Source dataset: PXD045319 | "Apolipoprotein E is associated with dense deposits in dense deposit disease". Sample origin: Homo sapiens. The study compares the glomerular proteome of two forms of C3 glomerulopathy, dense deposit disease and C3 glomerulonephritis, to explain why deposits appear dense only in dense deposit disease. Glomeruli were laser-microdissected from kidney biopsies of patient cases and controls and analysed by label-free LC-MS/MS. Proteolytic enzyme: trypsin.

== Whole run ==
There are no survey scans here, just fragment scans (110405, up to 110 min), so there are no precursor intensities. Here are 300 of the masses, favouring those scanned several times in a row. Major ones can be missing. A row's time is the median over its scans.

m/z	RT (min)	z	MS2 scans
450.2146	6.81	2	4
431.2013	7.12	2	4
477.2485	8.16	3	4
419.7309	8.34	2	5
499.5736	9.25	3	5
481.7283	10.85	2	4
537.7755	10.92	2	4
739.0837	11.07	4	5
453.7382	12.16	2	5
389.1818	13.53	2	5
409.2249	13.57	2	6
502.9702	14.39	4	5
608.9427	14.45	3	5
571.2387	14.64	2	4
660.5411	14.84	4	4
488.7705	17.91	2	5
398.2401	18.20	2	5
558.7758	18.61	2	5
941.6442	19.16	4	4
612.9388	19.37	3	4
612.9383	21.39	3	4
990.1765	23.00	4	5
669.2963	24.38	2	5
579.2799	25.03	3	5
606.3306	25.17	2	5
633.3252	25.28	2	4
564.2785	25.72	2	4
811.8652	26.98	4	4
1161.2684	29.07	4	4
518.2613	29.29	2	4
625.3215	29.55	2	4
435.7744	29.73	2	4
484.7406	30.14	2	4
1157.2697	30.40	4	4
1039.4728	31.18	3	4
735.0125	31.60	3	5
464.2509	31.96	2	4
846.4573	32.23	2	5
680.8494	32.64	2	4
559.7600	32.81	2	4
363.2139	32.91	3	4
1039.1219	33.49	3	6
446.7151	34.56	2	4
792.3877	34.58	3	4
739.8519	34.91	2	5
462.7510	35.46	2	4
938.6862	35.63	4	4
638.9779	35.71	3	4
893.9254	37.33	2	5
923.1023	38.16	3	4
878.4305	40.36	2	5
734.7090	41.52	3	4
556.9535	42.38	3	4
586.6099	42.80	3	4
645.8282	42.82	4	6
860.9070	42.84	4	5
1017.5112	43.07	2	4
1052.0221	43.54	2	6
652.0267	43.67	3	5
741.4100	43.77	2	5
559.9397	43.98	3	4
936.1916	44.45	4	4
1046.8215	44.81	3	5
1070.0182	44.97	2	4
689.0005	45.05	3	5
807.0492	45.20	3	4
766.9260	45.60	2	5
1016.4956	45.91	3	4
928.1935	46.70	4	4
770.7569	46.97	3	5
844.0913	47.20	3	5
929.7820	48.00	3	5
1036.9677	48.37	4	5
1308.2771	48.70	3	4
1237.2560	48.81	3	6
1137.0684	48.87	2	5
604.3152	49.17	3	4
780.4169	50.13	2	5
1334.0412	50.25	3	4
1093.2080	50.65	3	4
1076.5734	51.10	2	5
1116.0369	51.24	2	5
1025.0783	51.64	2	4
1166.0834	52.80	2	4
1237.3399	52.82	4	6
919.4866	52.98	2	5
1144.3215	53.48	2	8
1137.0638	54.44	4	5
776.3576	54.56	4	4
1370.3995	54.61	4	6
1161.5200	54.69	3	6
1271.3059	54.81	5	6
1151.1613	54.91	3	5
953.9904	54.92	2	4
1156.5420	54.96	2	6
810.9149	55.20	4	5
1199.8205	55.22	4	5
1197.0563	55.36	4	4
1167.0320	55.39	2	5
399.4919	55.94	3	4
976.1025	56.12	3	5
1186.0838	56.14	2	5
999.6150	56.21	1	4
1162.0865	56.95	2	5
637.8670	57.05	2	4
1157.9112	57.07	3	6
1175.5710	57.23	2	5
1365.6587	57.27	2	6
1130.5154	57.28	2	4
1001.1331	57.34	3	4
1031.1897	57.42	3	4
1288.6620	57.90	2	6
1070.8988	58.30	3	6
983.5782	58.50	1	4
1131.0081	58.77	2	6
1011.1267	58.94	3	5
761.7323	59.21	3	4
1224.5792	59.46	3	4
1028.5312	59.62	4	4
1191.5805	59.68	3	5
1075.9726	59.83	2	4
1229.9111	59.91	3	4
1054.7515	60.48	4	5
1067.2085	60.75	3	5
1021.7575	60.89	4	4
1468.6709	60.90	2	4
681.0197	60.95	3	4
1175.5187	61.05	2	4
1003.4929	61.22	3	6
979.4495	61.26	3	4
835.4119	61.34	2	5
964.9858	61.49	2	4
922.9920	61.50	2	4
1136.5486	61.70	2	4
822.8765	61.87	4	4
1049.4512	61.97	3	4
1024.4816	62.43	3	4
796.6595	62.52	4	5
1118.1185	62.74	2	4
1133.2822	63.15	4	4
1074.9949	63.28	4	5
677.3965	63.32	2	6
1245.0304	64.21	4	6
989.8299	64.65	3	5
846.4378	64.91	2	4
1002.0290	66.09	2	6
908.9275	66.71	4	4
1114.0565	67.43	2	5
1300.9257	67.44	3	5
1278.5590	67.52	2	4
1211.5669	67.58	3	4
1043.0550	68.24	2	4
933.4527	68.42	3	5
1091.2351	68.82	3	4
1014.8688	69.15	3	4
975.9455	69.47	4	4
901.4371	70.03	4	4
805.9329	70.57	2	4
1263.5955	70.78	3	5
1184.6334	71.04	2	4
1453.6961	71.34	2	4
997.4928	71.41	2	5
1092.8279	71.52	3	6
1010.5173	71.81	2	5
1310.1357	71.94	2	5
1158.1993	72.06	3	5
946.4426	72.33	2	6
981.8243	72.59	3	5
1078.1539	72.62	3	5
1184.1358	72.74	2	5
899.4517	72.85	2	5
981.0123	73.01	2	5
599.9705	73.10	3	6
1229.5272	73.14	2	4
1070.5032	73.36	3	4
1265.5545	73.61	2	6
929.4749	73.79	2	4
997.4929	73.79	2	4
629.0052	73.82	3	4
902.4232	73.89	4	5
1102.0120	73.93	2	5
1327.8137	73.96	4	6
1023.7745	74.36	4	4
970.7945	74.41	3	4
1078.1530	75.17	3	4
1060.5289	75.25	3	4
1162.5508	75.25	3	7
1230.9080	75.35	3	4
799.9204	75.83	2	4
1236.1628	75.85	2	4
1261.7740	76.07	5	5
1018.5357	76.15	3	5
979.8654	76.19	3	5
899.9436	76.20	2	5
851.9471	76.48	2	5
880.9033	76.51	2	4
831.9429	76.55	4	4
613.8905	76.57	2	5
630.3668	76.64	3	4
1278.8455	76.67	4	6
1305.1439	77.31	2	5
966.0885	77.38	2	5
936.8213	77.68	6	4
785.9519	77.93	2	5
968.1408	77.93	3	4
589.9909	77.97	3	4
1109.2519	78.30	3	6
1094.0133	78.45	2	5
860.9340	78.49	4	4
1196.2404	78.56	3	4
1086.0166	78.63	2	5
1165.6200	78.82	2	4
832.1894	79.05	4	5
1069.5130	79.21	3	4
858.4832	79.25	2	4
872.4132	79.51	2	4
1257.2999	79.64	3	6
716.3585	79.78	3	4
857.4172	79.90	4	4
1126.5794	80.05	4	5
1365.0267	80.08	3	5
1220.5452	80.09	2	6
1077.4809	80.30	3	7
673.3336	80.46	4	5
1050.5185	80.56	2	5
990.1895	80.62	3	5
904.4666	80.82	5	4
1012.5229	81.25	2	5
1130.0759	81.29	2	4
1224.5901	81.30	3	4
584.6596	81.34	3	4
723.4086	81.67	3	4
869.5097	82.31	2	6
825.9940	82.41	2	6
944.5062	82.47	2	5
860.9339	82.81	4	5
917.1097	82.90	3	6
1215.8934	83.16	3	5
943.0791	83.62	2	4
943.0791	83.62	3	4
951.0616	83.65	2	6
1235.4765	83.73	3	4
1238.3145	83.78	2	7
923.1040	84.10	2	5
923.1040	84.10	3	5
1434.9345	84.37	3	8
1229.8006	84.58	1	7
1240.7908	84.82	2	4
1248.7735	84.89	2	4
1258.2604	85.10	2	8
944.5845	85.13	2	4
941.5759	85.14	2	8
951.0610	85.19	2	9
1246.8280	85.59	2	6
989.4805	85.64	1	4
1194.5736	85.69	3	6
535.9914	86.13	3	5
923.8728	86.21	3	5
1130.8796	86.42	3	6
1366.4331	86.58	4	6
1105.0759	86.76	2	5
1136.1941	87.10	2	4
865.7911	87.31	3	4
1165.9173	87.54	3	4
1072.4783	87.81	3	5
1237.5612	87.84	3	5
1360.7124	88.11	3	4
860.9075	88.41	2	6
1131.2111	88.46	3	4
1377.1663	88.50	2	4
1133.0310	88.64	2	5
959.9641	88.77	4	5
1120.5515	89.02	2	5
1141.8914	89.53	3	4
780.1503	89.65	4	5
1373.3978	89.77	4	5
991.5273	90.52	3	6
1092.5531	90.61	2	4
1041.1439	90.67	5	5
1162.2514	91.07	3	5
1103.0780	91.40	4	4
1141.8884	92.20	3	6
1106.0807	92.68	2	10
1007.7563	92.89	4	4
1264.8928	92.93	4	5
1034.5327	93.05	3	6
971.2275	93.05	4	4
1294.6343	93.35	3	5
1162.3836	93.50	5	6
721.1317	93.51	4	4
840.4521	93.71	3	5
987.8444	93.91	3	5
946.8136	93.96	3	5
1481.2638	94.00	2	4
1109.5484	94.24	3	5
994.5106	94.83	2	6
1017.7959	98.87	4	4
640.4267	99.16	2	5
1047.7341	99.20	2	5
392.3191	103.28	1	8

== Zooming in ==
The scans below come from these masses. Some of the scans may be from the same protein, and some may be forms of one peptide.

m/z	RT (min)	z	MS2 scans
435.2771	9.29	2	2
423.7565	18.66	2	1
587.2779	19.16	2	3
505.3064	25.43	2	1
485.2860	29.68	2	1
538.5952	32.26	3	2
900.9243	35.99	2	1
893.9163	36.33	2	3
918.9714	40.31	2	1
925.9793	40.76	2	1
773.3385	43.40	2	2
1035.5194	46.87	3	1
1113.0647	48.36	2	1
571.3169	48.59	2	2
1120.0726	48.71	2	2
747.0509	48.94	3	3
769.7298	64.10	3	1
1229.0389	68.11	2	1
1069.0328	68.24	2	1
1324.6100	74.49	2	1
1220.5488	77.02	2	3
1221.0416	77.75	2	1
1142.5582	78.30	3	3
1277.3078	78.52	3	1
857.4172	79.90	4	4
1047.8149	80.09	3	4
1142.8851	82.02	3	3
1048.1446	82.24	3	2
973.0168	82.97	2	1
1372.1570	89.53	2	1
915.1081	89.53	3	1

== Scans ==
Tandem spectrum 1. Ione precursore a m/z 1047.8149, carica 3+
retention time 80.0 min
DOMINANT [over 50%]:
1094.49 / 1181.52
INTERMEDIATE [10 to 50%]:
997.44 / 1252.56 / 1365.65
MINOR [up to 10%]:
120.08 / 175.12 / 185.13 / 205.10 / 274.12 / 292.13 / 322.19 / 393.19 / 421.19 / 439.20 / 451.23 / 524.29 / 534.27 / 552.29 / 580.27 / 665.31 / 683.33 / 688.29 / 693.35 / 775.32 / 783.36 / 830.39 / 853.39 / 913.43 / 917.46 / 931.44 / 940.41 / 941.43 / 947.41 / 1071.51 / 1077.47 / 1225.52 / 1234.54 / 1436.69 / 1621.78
Interpretation: GFSFIMFTSAGSEGTGQALASPGSC[Carbamidomethyl]LEEFR (confidence 0.99)
Source protein: Collagen alpha-3(IV) chain (COL4A3, Q01955)
Annotation:
1094.49  y9+
1181.52  y10+
1252.56  y11+
1365.65  y12+
997.44  y8+
421.19  b4-H2O+
853.39  y6+
1436.69  y13+
322.19  y2+
683.33  b6+
120.08  immonium F
439.20  b4+
552.29  b5+
830.39  b7+
940.41  y7+
913.43  b8-H2O+
175.12  y1+
1621.78  y15+
292.13  b3+
274.12  b3-H2O+
1077.47  y9-NH3+
580.27  y4+
451.23  y3+
665.31  b6-H2O+
693.35  y5+
1071.51  b10-H2O+
931.44  b8+
1234.54  y11-H2O+
534.27  b5-H2O+
205.10  b2+
185.13  internal-AL

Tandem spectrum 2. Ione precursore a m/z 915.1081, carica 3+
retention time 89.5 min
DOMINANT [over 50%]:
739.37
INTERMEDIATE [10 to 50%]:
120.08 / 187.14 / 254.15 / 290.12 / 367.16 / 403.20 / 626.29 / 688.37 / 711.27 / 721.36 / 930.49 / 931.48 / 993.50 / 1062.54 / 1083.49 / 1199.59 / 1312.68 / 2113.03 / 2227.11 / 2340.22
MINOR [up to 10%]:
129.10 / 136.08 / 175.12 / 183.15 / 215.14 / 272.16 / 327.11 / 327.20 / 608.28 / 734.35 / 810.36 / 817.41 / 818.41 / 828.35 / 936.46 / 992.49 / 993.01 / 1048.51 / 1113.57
Interpretation: HSQTTAIPSC[Carbamidomethyl]PEGTVPLYSGFSFLF (confidence 0.60); anything else (confidence 0.40)
Source protein: Collagen alpha-3(IV) chain (COL4A3, Q01955), if the peptide is right
Annotation:
739.37  b7+
120.08  immonium F
1062.54  y9-H2O+
626.29  b6+
721.36  b7-H2O+
1083.49  b10+
608.28  b6-H2O+
136.08  immonium Y
818.41  b8-H2O+

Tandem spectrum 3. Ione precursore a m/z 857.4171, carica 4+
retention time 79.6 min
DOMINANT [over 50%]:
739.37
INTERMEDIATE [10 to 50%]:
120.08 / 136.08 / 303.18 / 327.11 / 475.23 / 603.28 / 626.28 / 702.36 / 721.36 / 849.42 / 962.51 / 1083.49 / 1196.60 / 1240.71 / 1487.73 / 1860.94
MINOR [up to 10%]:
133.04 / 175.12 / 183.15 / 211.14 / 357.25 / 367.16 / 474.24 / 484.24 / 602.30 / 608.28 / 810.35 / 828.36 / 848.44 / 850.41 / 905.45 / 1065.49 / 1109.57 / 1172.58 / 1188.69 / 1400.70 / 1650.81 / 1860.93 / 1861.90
Interpretation: HSQTTAIPSC[Carbamidomethyl]PEGTVPLYSGFSFLFVQGN[Deamidated]QR (confidence 0.95)
Source protein: Collagen alpha-3(IV) chain (COL4A3, Q01955)
Annotation:
739.37  b7+
303.18  y2+
120.08  immonium F
849.42  y7+
702.36  y6+
626.28  b6+
1083.49  b10+
603.28  y5+
962.51  y8+
475.23  y4+
1196.60  y10+
721.36  b7-H2O+
136.08  immonium Y
1487.73  y13+
608.28  b6-H2O+
1400.70  y12+
211.14  internal-IP
183.15  internal-IP-CO
1860.93  y16+
175.12  y1+
133.04  immonium C(cam)
1065.49  b10-H2O+
1109.57  y9+
905.45  b9-H2O+
1172.58  y21++

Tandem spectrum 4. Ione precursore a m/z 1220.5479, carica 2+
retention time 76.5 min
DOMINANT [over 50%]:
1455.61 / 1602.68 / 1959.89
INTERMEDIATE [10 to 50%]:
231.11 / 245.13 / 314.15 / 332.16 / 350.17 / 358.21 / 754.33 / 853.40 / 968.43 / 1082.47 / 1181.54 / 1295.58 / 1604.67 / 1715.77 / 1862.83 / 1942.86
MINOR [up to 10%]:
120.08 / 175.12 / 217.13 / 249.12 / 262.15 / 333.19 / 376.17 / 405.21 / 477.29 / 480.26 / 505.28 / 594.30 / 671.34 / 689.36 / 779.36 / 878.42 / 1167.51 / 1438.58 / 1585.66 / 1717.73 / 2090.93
Interpretation: FTTMPFLFC[Carbamidomethyl]NVNDVC[Carbamidomethyl]NFASR (confidence 0.99)
Source protein: Collagen alpha-3(IV) chain (COL4A3, Q01955)
Annotation:
1959.89  y16+
1602.68  y13+
1455.61  y12+
332.16  b3-H2O+
1082.47  y9+
1295.58  y11+
853.40  y7+
245.13  internal-PF
754.33  y6+
358.21  internal-PFL
1181.54  y10+
1715.77  y14+
968.43  y8+
1862.83  y15+
350.17  b3+
231.11  b2-H2O+
217.13  internal-PF-CO
120.08  immonium F
262.15  y2+
594.30  y5+
1438.58  y12-NH3+
505.28  internal-PFLF
1585.66  y13-NH3+
333.19  y3+
175.12  y1+
2090.93  y17+
376.17  internal-MPF
480.26  y4+
249.12  b2+
779.36  internal-PFLFC[Carbamidomethyl]N

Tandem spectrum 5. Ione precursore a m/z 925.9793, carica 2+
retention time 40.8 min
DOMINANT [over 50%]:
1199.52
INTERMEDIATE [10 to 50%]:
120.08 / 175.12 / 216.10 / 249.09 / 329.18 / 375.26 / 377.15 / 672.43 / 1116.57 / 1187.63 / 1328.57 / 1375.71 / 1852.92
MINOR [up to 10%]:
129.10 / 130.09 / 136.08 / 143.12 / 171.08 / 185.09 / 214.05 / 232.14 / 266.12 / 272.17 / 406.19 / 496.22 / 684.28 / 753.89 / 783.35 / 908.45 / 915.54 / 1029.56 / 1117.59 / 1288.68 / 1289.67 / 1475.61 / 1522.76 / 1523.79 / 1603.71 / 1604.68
Interpretation: no peptide assigned

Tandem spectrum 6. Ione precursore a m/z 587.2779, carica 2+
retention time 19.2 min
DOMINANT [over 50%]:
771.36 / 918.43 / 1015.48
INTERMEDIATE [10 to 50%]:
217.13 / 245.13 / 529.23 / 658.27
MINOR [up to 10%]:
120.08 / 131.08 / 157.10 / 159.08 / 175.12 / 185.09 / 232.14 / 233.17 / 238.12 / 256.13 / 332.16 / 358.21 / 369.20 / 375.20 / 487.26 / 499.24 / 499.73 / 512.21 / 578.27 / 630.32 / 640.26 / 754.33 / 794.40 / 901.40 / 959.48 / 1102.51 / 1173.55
Interpretation: ASPFLEC[Carbamidomethyl]HGR (confidence 0.95)
Source protein: Collagen alpha-3(IV) chain (COL4A3, Q01955)
Annotation:
1015.48  y8+
771.36  y6+
918.43  y7+
658.27  y5+
217.13  internal-PF-CO
245.13  internal-PF
529.23  y4+
131.08  a2+
1102.51  y9+
159.08  b2+
232.14  y2+
358.21  internal-PFL
369.20  y3+
120.08  immonium F
238.12  b3-H2O+
175.12  y1+
1173.55  p+
487.26  internal-PFLE
754.33  y6-NH3+
332.16  internal-SPF
901.40  y7-NH3+
499.24  y8-H2O++
499.73  y8-NH3++
578.27  p-H2O++
256.13  b3+
157.10  internal-SP-CO
185.09  internal-SP
512.21  y4-NH3+

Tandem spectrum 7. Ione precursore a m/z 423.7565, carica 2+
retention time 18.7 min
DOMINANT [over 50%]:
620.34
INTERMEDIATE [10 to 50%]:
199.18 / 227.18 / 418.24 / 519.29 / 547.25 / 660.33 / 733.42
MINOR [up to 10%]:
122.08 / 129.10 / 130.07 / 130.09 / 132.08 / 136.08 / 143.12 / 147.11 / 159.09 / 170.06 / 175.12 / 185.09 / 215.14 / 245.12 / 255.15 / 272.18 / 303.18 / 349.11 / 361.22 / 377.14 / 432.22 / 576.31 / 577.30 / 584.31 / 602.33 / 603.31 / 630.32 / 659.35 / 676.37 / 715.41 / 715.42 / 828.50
Interpretation: LLTTGVSR (confidence 0.99)
Source protein: Coronin-2B (CORO2B, Q9UQ03)
Annotation:
620.34  y6+
199.18  a2+
519.29  y5+
733.42  y7+
418.24  y4+
227.18  b2+
175.12  y1+
715.41  y7-H2O+
603.31  y6-NH3+
602.33  y6-H2O+
361.22  y3+
245.12  y2-NH3+
215.14  internal-LT

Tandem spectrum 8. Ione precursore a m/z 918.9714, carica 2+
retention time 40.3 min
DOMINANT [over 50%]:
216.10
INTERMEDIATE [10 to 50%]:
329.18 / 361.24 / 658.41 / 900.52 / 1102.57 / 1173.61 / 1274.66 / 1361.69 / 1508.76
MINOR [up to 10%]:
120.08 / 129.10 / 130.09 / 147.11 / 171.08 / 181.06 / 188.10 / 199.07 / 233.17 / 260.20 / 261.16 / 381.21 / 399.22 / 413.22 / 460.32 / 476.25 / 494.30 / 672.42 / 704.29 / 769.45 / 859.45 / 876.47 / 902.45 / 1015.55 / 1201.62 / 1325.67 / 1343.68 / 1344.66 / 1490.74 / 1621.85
Interpretation: SQIFSTASDNQPTVTIK (confidence 0.99)
Source protein: Endoplasmic reticulum chaperone BiP (HSPA5, P11021)
Annotation:
216.10  b2+
658.41  y6+
1361.69  y13+
1102.57  y10+
329.18  b3+
1508.76  y14+
1173.61  y11+
1274.66  y12+
361.24  y3+
900.52  y8+
147.11  y1+
1015.55  y9+
120.08  immonium F
1621.85  y15+
1490.74  y14-H2O+
476.25  b4+
233.17  internal-IF-CO
129.10  y1-H2O+
260.20  y2+
1344.66  y13-NH3+
199.07  b2-NH3+
261.16  internal-IF
130.09  y1-NH3+
399.22  internal-PTVT
460.32  y4+
769.45  y7-NH3+
1343.68  y13-H2O+
188.10  a2+

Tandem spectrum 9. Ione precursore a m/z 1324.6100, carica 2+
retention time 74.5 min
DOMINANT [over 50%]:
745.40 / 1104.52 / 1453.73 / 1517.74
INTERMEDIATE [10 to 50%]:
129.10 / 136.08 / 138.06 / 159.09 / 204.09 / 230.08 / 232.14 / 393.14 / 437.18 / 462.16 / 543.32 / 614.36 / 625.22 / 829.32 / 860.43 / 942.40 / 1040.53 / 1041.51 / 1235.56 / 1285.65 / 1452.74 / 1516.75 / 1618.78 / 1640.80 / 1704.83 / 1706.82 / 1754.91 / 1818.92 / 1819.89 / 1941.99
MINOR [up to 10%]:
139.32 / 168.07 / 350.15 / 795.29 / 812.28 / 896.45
Interpretation: NDYSYWLSTPALM[Oxidation]PMN[Deamidated]MAPITGR at M+2 (confidence 0.90)
Source protein: Collagen alpha-3(IV) chain (COL4A3, Q01955)
Annotation:
745.40  y7+
1453.73  y14-CH4SO+ isotope
543.32  y5+
1704.83  y16+
1516.75  y14+
1452.74  y14-CH4SO+
462.16  b4-H2O+
136.08  immonium Y
860.43  y8+
625.22  b5-H2O+
159.09  immonium W
829.32  b6+
1235.56  y11+
393.14  b3+
232.14  y2+
437.18  internal-SYW
614.36  y6+
230.08  b2+
942.40  b7+
812.28  b6-NH3+

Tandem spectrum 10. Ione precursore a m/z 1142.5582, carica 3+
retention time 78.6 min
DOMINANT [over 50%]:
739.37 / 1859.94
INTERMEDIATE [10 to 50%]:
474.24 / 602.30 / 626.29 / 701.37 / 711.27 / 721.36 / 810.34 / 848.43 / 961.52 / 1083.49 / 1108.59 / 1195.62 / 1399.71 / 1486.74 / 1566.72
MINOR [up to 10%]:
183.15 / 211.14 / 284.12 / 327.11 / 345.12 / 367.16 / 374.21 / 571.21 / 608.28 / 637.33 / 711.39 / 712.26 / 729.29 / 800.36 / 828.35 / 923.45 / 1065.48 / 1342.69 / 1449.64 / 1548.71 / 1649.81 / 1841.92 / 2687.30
Relative to scan 3, the neutral mass is about 0.99 Da lighter. Shared peaks include scan 3's b6+, b7+ and b10+. Moved by the same mass: that scan's y4+ to 474.24, y5+ to 602.30, y6+ to 701.37, y7+ to 848.43, y8+ to 961.52.
Interpretation: HSQTTAIPSC[Carbamidomethyl]PEGTVPLYSGFSFLFVQGNQR (confidence 0.99)
Source protein: Collagen alpha-3(IV) chain (COL4A3, Q01955)
Annotation:
1859.94  y16+
739.37  b7+
848.43  y7+
1566.72  b15+
1486.74  y13+
626.29  b6+
1083.49  b10+
1195.62  y10+
602.30  y5+
1399.71  y12+
961.52  y8+
721.36  b7-H2O+
474.24  y4+
701.37  y6+
1108.59  y9+
1548.71  b15-H2O+
608.28  b6-H2O+
1649.81  y14+
1841.92  y16-H2O+
211.14  internal-IP
1449.64  b14-H2O+
1065.48  b10-H2O+
183.15  internal-IP-CO
2687.30  y24+
571.21  internal-PSC[Carbamidomethyl]PE
345.12  internal-PSC[Carbamidomethyl]
284.12  internal-PEG
327.11  internal-PSC[Carbamidomethyl]-H2O
374.21  internal-PLY
1342.69  y11+
923.45  b9+

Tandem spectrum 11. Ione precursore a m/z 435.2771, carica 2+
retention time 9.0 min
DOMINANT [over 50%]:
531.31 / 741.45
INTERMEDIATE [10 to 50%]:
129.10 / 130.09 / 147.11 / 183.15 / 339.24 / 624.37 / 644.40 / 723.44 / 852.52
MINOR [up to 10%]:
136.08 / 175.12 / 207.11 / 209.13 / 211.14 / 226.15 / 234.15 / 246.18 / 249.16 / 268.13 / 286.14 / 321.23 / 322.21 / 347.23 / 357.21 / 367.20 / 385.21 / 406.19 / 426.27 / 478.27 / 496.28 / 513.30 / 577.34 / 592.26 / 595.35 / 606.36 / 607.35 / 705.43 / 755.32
Interpretation: KPIPSTVK (confidence 0.99)
Source protein: Collagen alpha-3(IV) chain (COL4A3, Q01955)
Annotation:
531.31  y5+
741.45  y7+
129.10  y1-H2O+
147.11  y1+
183.15  internal-PI-CO
644.40  y6+
130.09  y1-NH3+
723.44  b7+
624.37  b6+
339.24  b3+
211.14  internal-PI
321.23  b3-H2O+
385.21  internal-PSTV
268.13  internal-PST-H2O
513.30  y5-H2O+
286.14  internal-PST
226.15  b2+
246.18  y2+
607.35  b6-NH3+
606.36  b6-H2O+
347.23  y3+
705.43  b7-H2O+
496.28  internal-PIPST
322.21  b3-NH3+
209.13  b2-NH3+
426.27  p-H2O++

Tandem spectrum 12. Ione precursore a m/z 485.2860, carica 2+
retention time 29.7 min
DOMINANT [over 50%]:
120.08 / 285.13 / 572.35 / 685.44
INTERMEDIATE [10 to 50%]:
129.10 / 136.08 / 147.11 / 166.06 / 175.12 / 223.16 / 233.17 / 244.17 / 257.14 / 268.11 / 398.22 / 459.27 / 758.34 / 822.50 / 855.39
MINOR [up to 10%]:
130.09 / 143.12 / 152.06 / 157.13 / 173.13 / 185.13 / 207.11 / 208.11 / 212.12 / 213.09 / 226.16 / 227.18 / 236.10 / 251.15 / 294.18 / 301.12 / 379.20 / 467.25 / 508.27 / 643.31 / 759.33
Interpretation: FHILVANR (confidence 0.99)
Source protein: TOM1-like protein 2 (TOM1L2, Q6ZVM7)
Annotation:
685.44  y6+
572.35  y5+
285.13  b2+
120.08  immonium F
257.14  a2+
822.50  y7+
398.22  b3+
459.27  y4+
175.12  y1+
223.16  internal-HI-CO
251.15  internal-HI
227.18  internal-IL

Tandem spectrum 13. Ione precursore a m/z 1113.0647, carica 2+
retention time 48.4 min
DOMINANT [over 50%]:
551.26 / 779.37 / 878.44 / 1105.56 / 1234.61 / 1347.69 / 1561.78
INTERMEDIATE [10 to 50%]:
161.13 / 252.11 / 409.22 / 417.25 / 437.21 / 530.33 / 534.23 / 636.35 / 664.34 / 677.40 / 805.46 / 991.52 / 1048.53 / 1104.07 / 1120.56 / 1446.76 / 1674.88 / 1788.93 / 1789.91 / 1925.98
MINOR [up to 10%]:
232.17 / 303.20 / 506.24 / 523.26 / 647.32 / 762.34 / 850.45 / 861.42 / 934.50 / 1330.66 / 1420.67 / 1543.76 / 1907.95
Interpretation: LGEHNIEVLEGNEQFINAAK (confidence 0.60); anything else (confidence 0.40)
Source protein: Serine protease 1 (PRSS1, P07477) (or a close relative), if the peptide is right
Annotation:
1561.78  y14+
551.26  b5+
664.34  b6+
1925.98  y17+
1104.07  p-H2O++
437.21  b4+
1674.88  y15+
636.35  a6+
409.22  a4+
1788.93  y16+
534.23  b5-NH3+
647.32  b6-NH3+
1907.95  y17-H2O+
523.26  a5+
1543.76  y14-H2O+

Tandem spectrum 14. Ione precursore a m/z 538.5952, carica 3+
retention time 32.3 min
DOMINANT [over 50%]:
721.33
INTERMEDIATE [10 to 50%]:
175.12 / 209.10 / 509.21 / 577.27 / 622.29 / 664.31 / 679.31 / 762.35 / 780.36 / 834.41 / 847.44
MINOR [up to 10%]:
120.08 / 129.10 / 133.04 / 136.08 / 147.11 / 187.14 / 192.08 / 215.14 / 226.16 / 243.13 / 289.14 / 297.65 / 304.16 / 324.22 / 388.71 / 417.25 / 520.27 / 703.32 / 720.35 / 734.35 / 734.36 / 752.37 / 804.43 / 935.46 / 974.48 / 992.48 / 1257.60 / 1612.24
Interpretation: AHGQDLGTLGSC[Carbamidomethyl]LQ[Deamidated]R (confidence 0.99)
Source protein: Collagen alpha-3(IV) chain (COL4A3, Q01955)
Annotation:
721.33  y6+
762.35  b8-H2O+
834.41  y7+
780.36  b8+
664.31  y5+
509.21  b5+
679.31  b7+
577.27  y4+
209.10  b2+
175.12  y1+
622.29  b6+
703.32  y6-H2O+
417.25  y3+
215.14  internal-TL
974.48  y9-H2O+
133.04  immonium C(cam)
187.14  internal-TL-CO
243.13  internal-LQ[Deamidated]
992.48  y9+
289.14  y4++
304.16  y2+
935.46  y8+
752.37  a8+

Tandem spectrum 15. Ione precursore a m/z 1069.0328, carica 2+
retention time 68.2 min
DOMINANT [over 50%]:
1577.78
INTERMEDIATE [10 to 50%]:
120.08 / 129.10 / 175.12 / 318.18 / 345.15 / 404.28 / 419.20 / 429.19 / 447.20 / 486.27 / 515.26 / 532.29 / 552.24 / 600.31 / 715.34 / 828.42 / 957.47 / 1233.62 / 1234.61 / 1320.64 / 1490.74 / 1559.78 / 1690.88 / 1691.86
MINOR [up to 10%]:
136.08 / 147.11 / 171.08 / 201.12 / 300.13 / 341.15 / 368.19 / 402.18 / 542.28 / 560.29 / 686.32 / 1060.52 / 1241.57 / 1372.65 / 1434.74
Interpretation: GGGAGFISGLSYLELDNPAGNK (confidence 0.99)
Source protein: Complement component C7 (C7, P10643)
Annotation:
1577.78  y15+
486.27  y5+
1320.64  y12+
419.20  a6+
957.47  y9+
600.31  y6+
1490.74  y14+
447.20  b6+
1233.62  y11+
120.08  immonium F
828.42  y8+
429.19  b6-H2O+
715.34  y7+
318.18  y3+
1690.88  y16+
1559.78  y15-H2O+
532.29  a7+
129.10  y1-H2O+
136.08  immonium Y
300.13  b5+
542.28  b7-H2O+
560.29  b7+
201.12  internal-IS
147.11  y1+
1060.52  p-NH3++
686.32  b9-H2O+

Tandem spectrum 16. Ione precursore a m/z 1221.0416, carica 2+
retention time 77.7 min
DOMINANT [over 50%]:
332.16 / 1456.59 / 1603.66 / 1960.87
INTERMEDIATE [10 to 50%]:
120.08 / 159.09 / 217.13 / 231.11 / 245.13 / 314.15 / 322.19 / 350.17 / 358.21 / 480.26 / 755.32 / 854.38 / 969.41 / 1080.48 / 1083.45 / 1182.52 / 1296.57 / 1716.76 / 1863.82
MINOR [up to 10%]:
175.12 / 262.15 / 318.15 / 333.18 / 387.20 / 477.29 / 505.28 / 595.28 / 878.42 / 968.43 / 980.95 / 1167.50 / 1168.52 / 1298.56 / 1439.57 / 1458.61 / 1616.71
Against scan 4, the neutral mass is about 0.99 Da heavier. Shared peaks include scan 4's b3+, y1+, y2+, y3+ and y4+. Shifted by that mass: scan 4's y5+ to 595.28, y6+ to 755.32, y7+ to 854.38, y8+ to 969.41, y9+ to 1083.45.
Interpretation: FTTMPFLFC[Carbamidomethyl]NVNDVC[Carbamidomethyl]N[Deamidated]FASR (confidence 0.99)
Source protein: Collagen alpha-3(IV) chain (COL4A3, Q01955)
Annotation:
1960.87  y16+
1603.66  y13+
332.16  b3-H2O+
1456.59  y12+
1083.45  y9+
854.38  y7+
1296.57  y11+
480.26  y4+
245.13  y2-NH3+
358.21  internal-PFL
755.32  y6+
969.41  y8+
1716.76  y14+
231.11  b2-H2O+
1182.52  y10+
1863.82  y15+
120.08  immonium F
350.17  b3+
262.15  y2+
175.12  y1+
1439.57  y12-NH3+
595.28  y5+
505.28  internal-PFLF
333.18  y3+

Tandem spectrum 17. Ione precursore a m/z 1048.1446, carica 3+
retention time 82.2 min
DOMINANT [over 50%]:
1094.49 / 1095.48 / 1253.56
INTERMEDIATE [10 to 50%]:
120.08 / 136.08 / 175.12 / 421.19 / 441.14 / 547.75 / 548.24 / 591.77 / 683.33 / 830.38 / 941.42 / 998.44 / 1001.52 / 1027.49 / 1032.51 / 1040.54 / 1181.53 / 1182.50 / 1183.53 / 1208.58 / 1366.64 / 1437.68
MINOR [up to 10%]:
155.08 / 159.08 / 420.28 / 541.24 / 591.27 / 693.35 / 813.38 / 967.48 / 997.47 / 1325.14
Interpretation: no confident match

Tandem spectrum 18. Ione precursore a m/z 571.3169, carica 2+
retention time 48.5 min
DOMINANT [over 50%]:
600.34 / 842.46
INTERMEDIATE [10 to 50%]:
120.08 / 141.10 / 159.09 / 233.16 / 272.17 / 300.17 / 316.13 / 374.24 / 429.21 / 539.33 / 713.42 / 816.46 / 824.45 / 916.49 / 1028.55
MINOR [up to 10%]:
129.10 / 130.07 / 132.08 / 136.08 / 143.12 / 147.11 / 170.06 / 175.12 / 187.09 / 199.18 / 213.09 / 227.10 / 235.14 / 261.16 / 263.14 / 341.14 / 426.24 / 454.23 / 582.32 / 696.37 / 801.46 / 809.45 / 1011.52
Interpretation: IWEIPEGGLK (confidence 0.99)
Source protein: Coronin-2B (CORO2B, Q9UQ03)
Annotation:
600.34  y6+
842.46  y8+
272.17  a2+
713.42  y7+
300.17  b2+
1028.55  y9+
159.09  immonium W
429.21  b3+
374.24  y4+
824.45  y8-H2O+
316.13  internal-WE
454.23  internal-PEGGL
1011.52  y9-NH3+
129.10  y1-H2O+
147.11  y1+
341.14  internal-PEGG
582.32  y6-H2O+
227.10  internal-PE

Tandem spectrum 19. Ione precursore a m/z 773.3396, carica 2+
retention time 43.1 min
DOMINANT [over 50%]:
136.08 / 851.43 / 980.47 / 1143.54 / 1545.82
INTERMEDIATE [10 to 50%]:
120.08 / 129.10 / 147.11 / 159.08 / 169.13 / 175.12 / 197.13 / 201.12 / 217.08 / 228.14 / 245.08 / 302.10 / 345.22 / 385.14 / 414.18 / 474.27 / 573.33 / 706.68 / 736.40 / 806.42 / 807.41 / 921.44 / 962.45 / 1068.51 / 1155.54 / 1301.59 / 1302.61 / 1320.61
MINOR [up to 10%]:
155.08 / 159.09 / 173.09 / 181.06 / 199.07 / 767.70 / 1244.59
Interpretation: DQ[Deamidated]GTYEDYVEGLR (confidence 0.98)
Source protein: Myosin light polypeptide 6 (MYL6, P60660)
Annotation:
980.47  y8+
1143.54  y9+
851.43  y7+
136.08  immonium Y
736.40  y6+
245.08  b2+
217.08  a2+
175.12  y1+
1301.59  y11+
474.27  y4+
345.22  y3+
302.10  b3+
159.08  internal-GT
573.33  y5+
962.45  y8-H2O+
385.14  b4-H2O+
1244.59  y10+

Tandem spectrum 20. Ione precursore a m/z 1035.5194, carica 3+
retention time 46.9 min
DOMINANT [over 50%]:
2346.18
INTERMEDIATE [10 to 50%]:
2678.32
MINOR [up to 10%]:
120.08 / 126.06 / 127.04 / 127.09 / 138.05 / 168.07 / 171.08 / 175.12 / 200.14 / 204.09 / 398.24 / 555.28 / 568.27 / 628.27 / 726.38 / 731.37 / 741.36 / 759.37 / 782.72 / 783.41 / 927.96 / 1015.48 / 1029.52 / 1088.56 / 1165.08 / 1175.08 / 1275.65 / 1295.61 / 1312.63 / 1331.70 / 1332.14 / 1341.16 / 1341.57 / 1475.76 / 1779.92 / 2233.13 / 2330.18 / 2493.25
Interpretation: GPTGIEGFP[Oxidation]GP[Oxidation]P[Oxidation]GLP[Oxidation]GAIIP[Oxidation]GQTGNRGPP[Oxidation]GSR (confidence 0.35); anything else (confidence 0.65)
Source protein: Collagen alpha-3(IV) chain (COL4A3, Q01955), if the peptide is right
Annotation:
2346.18  y24+
1275.65  y26++
1312.63  y13+
1779.92  y18+
2493.25  y25+
2233.13  y23+
759.37  b8+
731.37  a8+
1088.56  y22++
741.36  b8-H2O+
171.08  internal-P[Oxidation]G
1165.08  y24-NH3++
120.08  immonium F
1295.61  y13-NH3+
568.27  y6-H2O+
1475.76  y30++
127.09  a2+
175.12  y1+
555.28  b6+
1029.52  p-H2O+++

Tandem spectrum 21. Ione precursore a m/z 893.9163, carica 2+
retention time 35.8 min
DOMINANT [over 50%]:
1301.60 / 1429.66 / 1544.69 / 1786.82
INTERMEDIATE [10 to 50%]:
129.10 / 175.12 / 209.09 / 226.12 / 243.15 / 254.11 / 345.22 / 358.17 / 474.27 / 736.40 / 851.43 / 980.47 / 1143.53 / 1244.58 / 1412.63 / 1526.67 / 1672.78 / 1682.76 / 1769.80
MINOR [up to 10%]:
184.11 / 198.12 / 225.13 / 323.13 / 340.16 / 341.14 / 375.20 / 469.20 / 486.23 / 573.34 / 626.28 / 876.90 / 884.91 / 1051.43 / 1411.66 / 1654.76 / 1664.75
Compared with scan 19, the neutral mass is about 241.15 Da heavier. Recurring here: that scan's y4+, y5+, y6+, y7+, y8+, y9+, y10+ and y11+. Moved by the same mass: scan 19's b2+ to 486.23 (b4+ here).
Interpretation: NKDQGTYEDYVEGLR (confidence 0.99)
Source protein: Myosin light polypeptide 6 (MYL6, P60660)
Annotation:
1544.69  y13+
1301.60  y11+
1786.82  p+
1429.66  y12+
1143.53  y9+
736.40  y6+
1412.63  y12-NH3+
1244.58  y10+
226.12  b2-NH3+
980.47  y8+
358.17  b3+
1672.78  y14+
851.43  y7+
345.22  y3+
243.15  b2+
1526.67  y13-H2O+
175.12  y1+
474.27  y4+
573.34  y5+
340.16  b3-H2O+
341.14  b3-NH3+
1654.76  y14-H2O+
1051.43  b9+
486.23  b4+
225.13  b2-H2O+
469.20  b4-NH3+
884.91  p-H2O++
1411.66  y12-H2O+

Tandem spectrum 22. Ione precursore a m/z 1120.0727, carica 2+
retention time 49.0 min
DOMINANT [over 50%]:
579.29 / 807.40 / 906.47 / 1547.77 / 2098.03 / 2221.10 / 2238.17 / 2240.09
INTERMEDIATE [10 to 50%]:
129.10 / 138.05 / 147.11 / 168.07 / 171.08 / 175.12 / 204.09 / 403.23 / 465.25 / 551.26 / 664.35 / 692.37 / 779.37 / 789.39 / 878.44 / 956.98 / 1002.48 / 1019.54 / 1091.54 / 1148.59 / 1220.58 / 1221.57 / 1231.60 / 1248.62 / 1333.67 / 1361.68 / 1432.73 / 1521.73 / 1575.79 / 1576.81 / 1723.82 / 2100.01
Interpretation: LGEHNIE[Methyl]VLEGNEQFINAAK (confidence 0.40); anything else (confidence 0.60)
Source protein: Serine protease 1 (PRSS1, P07477) (or a close relative), if the peptide is right
Annotation:
906.47  b8+
807.40  b7+
1091.54  y10+
1148.59  b10+
551.26  b5+
403.23  y4+
1019.54  b9+
664.35  b6+
1723.82  b15+
1432.73  y13+
129.10  y1-H2O+
789.39  b7-H2O+
1333.67  y12+
1575.79  y14+
1220.58  y11+
147.11  y1+
1002.48  b18-H2O++

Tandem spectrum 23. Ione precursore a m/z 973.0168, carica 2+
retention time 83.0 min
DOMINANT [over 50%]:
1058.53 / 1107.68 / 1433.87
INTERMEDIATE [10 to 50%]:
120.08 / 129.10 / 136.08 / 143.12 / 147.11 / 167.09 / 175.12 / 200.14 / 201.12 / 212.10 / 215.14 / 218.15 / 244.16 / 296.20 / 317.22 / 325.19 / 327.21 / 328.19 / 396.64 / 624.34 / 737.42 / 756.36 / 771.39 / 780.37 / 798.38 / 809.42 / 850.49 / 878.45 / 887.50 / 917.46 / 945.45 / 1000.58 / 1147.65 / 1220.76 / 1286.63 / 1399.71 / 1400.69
Interpretation: VLDFEH[Carbamidomethyl]FLPMLQTVAK (confidence 0.70); anything else (confidence 0.30)
Source protein: Myosin light polypeptide 6 (MYL6, P60660), if the peptide is right
Annotation:
1058.53  b8+
945.45  b7+
120.08  immonium F
798.38  b6+
129.10  y1-H2O+
887.50  y8+
201.12  y2-NH3+
917.46  a7+
1286.63  b10+
218.15  y2+
328.19  b3+
1147.65  y10+
147.11  y1+
1399.71  b11+
809.42  y13++
1000.58  y9+
317.22  y3+
200.14  y2-H2O+
780.37  b6-H2O+

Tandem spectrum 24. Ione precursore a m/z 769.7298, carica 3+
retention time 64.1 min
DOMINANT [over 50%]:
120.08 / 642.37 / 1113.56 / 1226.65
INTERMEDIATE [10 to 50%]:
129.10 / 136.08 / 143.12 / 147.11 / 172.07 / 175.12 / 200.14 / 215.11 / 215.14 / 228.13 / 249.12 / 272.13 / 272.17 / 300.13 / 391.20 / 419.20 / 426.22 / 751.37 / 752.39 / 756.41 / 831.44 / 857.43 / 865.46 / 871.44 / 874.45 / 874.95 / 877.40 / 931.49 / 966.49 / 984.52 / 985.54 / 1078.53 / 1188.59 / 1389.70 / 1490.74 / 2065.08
Interpretation: none found

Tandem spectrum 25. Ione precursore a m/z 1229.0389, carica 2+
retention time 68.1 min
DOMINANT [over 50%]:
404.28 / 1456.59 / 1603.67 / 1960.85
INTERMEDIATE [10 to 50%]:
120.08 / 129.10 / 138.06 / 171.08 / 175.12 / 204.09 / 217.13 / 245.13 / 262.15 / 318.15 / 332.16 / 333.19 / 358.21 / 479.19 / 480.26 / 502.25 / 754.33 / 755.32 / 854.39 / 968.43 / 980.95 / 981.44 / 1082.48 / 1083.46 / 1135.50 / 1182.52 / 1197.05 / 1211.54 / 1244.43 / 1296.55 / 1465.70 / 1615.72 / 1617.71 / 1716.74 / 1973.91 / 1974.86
Relative to scan 16, the neutral mass is about 15.99 Da heavier. Shared peaks include scan 16's y6+, y7+, y9+, y10+, y11+, y12+, y14+ and y16+.
Interpretation: FTTM[Oxidation]PFLFC[Carbamidomethyl]NVNDVC[Carbamidomethyl]N[Deamidated]FASR (confidence 0.85); FTTM[Oxidation]PFLFC[Carbamidomethyl]NVN[Deamidated]DVC[Carbamidomethyl]NFASR (confidence 0.10)
Too few site-determining ions to place the modification firmly.
Source protein: Collagen alpha-3(IV) chain (COL4A3, Q01955)
Annotation, taking the likeliest candidate:
1603.67  b13+
1456.59  y12+
1960.85  y16+
1083.46  y9+
480.26  y4+
854.39  y7+
332.16  b3-H2O+
1296.55  y11+
1716.74  y14+
1182.52  y10+
245.13  y2-NH3+
120.08  immonium F
755.32  y6+
175.12  y1+
358.21  internal-PFL
479.19  b4-H2O+
333.19  y3+
980.95  y16++
262.15  y2+

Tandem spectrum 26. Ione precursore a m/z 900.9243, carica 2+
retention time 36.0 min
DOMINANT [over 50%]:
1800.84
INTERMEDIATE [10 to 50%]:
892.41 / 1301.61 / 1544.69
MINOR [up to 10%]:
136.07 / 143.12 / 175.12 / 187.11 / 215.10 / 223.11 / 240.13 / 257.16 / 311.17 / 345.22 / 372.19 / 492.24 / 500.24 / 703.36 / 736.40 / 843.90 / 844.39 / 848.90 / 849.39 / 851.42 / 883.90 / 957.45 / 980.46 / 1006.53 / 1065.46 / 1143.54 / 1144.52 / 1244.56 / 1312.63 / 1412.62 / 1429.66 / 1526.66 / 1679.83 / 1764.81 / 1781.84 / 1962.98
Against scan 21, this peptide measures about 14.02 Da heavier. Shared peaks include that scan's y6+, y7+, y8+, y9+, y10+, y11+, y12+ and y13+. Moved by the same mass: scan 21's b2+ to 257.16, b3+ to 372.19, b4+ to 500.24, b9+ to 1065.46.
Interpretation: NK[Methyl]DQGTYEDYVEGLR (confidence 0.90)
Source protein: Myosin light polypeptide 6 (MYL6, P60660)
Annotation:
1800.84  p+
1544.69  y13+
892.41  p-NH3++
1301.61  y11+
736.40  y6+
372.19  b3+
175.12  y1+
1429.66  y12+
843.90  y14++
1412.62  y12-NH3+
851.42  y7+
1244.56  y10+
345.22  y3+
1143.54  y9+
1065.46  b9+
240.13  b2-NH3+
980.46  y8+
500.24  b4+
136.07  immonium Y
257.16  b2+
1526.66  y13-H2O+

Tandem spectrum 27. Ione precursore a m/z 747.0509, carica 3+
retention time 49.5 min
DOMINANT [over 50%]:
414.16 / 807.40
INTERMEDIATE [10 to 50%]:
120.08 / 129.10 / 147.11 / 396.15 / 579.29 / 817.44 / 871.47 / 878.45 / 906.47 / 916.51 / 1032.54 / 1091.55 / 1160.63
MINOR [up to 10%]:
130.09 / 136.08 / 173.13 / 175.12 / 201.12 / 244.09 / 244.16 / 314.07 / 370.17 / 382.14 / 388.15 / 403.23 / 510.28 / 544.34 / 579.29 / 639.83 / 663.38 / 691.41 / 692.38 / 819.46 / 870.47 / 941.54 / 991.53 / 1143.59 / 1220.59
Interpretation: LGE[Methyl]HNIEVLEGNEQFINAAK (confidence 0.20); LGEHNIE[Methyl]VLEGNEQFINAAK (confidence 0.20); anything else (confidence 0.60)
Too few site-determining ions to place the modification firmly.
Source protein: Serine protease 1 (PRSS1, P07477) (or a close relative), if the peptide is right
Annotation, taking the likeliest candidate:
807.40  b7+
906.47  b8+
120.08  immonium F
1091.55  y10+
129.10  y1-H2O+
147.11  y1+
403.23  y4+
201.12  y2-NH3+
1220.59  y11+
663.38  y6+
244.09  internal-NE
510.28  b9++
130.09  y1-NH3+

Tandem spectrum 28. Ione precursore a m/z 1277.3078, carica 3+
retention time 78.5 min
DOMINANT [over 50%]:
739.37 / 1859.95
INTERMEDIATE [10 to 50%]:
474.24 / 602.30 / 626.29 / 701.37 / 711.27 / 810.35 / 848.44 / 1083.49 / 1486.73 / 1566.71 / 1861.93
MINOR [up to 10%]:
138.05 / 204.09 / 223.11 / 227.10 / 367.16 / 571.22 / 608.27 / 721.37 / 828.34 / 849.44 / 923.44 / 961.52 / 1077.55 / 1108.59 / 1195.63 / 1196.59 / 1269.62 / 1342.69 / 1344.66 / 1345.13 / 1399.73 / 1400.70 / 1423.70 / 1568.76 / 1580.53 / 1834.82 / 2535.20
Relative to scan 10, the neutral mass is about 404.25 Da heavier. Shared peaks include scan 10's y7+, y8+, y9+, y10+, y11+, y12+, y13+ and y16+.
Interpretation: FTRHSQTTAIPSC[Carbamidomethyl]PEGTVPLYSGFSFLFVQGNQR (confidence 0.90)
Source protein: Collagen alpha-3(IV) chain (COL4A3, Q01955)
Annotation:
739.37  b6-H2O+
1859.95  y16+
1486.73  y13+
602.30  y5+
848.44  y7+
474.24  y4+
701.37  y6+
961.52  y8+
1195.63  y10+
1400.70  y25++
1399.73  y12+
1108.59  y9+
571.22  internal-PSC[Carbamidomethyl]PE
1342.69  y11+
227.10  internal-PE

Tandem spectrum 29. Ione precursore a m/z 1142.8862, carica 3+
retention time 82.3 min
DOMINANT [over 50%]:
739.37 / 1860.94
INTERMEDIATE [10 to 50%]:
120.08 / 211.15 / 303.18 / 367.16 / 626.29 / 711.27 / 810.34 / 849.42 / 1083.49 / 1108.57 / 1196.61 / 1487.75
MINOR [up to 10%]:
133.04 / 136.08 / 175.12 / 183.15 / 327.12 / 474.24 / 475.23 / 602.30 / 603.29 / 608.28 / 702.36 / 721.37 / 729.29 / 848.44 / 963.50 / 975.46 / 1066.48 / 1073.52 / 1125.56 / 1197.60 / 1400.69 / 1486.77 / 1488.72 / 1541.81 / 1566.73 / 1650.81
Same neutral mass as scan 3, at another charge, but 3 min later. Shared peaks include that scan's y4+, y5+, y6+, y7+, y10+, y12+, y13+ and y16+.
Interpretation: HSQTTAIPSC[Carbamidomethyl]PEGTVPLYSGFSFLFVQGN[Deamidated]QR (confidence 0.70); HSQTTAIPSC[Carbamidomethyl]PEGTVPLYSGFSFLFVQ[Deamidated]GNQR (confidence 0.15)
Too few site-determining ions to place the modification firmly.
Source protein: Collagen alpha-3(IV) chain (COL4A3, Q01955)
Annotation, taking the likeliest candidate:
1860.94  y16+
739.37  b7+
1083.49  b10+
303.18  y2+
626.29  b6+
849.42  y7+
1196.61  y10+
1487.75  y13+
120.08  immonium F
211.15  internal-IP
702.36  y6+
175.12  y1+
1566.73  b15+
603.29  y5+
721.37  b7-H2O+
1400.69  y12+
183.15  internal-IP-CO
1650.81  y14+
608.28  b6-H2O+
1066.48  b10-NH3+
136.08  immonium Y
475.23  y4+
133.04  immonium C(cam)

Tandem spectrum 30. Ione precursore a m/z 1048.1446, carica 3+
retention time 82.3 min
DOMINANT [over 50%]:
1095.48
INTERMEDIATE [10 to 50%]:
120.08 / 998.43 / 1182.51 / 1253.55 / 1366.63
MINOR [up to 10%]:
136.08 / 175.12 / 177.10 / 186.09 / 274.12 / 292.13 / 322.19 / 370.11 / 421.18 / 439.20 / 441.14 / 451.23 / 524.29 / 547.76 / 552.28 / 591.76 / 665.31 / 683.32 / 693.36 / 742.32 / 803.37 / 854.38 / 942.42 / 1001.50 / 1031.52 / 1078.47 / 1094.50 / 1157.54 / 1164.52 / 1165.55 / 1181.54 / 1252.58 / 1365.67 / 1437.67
Interpretation: no confident match

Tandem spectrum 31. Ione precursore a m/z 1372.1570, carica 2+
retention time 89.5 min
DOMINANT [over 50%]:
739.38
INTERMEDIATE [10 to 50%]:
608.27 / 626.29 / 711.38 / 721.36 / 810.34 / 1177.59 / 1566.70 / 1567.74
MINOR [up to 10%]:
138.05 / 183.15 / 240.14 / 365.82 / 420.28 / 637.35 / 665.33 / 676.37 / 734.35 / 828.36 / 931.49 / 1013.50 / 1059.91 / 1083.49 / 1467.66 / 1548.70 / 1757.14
Relative to scan 10, the neutral mass is about 682.35 Da lighter. Shared peaks include that scan's b6+, b7+, b10+ and b15+. Moved by the same mass: scan 10's y16+ to 1177.59 (y10+ here).
Interpretation: HSQTTAIPSC[Carbamidomethyl]PEGTVPLYSGFSFLF (confidence 0.60); anything else (confidence 0.40)
Source protein: Collagen alpha-3(IV) chain (COL4A3, Q01955), if the peptide is right
Annotation:
739.38  b7+
626.29  b6+
1177.59  y10+
1566.70  b15+
721.36  b7-H2O+
608.27  b6-H2O+
711.38  a7+
1548.70  b15-H2O+
1083.49  b10+
1467.66  b14+

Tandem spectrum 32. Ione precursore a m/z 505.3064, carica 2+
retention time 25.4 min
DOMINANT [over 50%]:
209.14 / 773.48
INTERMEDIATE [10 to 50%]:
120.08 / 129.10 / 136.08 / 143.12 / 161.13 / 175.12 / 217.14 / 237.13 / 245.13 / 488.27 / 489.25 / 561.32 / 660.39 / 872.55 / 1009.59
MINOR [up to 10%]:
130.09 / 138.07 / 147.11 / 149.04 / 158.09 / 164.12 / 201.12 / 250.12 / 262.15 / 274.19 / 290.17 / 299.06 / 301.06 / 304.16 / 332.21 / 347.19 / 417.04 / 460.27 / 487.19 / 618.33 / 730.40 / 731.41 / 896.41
Interpretation: HVLVTLGE[Methyl]K (confidence 0.90)
Source protein: Myosin light polypeptide 6 (MYL6, P60660)
Annotation:
773.48  y7+
209.14  a2+
237.13  b2+
872.55  y8+
561.32  y5+
660.39  y6+
129.10  y1-H2O+
130.09  y1-NH3+
147.11  y1+
332.21  b6++
347.19  y3+
460.27  y4+
201.12  internal-VT
290.17  y2+

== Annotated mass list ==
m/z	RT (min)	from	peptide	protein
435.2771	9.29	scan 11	KPIPSTVK	COL4A3
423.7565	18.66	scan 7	LLTTGVSR	CORO2B
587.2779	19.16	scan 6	ASPFLEC[Carbamidomethyl]HGR	COL4A3
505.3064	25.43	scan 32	HVLVTLGE[Methyl]K	MYL6
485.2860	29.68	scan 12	FHILVANR	TOM1L2
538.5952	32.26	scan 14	AHGQDLGTLGSC[Carbamidomethyl]LQ[Deamidated]R	COL4A3
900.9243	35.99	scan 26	NK[Methyl]DQGTYEDYVEGLR	MYL6
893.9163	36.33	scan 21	NKDQGTYEDYVEGLR	MYL6
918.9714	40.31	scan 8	SQIFSTASDNQPTVTIK	HSPA5
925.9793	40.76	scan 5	not assigned	-
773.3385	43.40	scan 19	DQ[Deamidated]GTYEDYVEGLR	MYL6
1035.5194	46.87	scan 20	GPTGIEGFP[Oxidation]GP[Oxidation]P[Oxidation]GLP[Oxidation]GAIIP[Oxidation]GQTGNRGPP[Oxidation]GSR (only a guess)	COL4A3, if the peptide is right
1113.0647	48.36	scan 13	LGEHNIEVLEGNEQFINAAK (uncertain)	PRSS1 (or a close relative), if the peptide is right
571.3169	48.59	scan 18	IWEIPEGGLK	CORO2B
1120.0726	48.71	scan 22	LGEHNIE[Methyl]VLEGNEQFINAAK (only a guess)	PRSS1 (or a close relative), if the peptide is right
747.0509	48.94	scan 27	LGE[Methyl]HNIEVLEGNEQFINAAK (only a guess)	PRSS1 (or a close relative), if the peptide is right
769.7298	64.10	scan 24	not assigned	-
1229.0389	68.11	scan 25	FTTM[Oxidation]PFLFC[Carbamidomethyl]NVNDVC[Carbamidomethyl]N[Deamidated]FASR (site uncertain)	COL4A3
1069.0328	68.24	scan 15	GGGAGFISGLSYLELDNPAGNK	C7
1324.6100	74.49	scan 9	NDYSYWLSTPALM[Oxidation]PMN[Deamidated]MAPITGR at M+2	COL4A3
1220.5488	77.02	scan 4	FTTMPFLFC[Carbamidomethyl]NVNDVC[Carbamidomethyl]NFASR	COL4A3
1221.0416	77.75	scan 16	FTTMPFLFC[Carbamidomethyl]NVNDVC[Carbamidomethyl]N[Deamidated]FASR	COL4A3
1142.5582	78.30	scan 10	HSQTTAIPSC[Carbamidomethyl]PEGTVPLYSGFSFLFVQGNQR	COL4A3
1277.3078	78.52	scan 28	FTRHSQTTAIPSC[Carbamidomethyl]PEGTVPLYSGFSFLFVQGNQR	COL4A3
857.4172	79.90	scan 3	HSQTTAIPSC[Carbamidomethyl]PEGTVPLYSGFSFLFVQGN[Deamidated]QR	COL4A3
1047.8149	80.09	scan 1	GFSFIMFTSAGSEGTGQALASPGSC[Carbamidomethyl]LEEFR	COL4A3
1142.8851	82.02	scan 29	HSQTTAIPSC[Carbamidomethyl]PEGTVPLYSGFSFLFVQGN[Deamidated]QR (site uncertain)	COL4A3
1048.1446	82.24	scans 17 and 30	not assigned	-
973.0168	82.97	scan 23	VLDFEH[Carbamidomethyl]FLPMLQTVAK (uncertain)	MYL6, if the peptide is right
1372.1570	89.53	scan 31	HSQTTAIPSC[Carbamidomethyl]PEGTVPLYSGFSFLF (uncertain)	COL4A3, if the peptide is right
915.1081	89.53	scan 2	HSQTTAIPSC[Carbamidomethyl]PEGTVPLYSGFSFLF (uncertain)	COL4A3, if the peptide is right

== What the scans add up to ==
- Scans 1, 3, 4, 6, 9, 10, 11, 14, 16, 25, 28 and 29: 8 peptides of Collagen alpha-3(IV) chain (COL4A3, Q01955). These scans cover residues 1448-1539, 1580-1619 and 1644-1651 of its 1670 residues. Scans 2, 20 and 31 may belong here too.
- Scans 7 and 18: 2 peptides of Coronin-2B (CORO2B, Q9UQ03). These scans cover residues 114-123 and 237-244 of its 480 residues.
- Scans 19, 21, 26 and 32: 3 peptides of Myosin light polypeptide 6 (MYL6, P60660). These scans cover residues 80-94 and 111-119 of its 151 residues. Scan 23 may belong here too.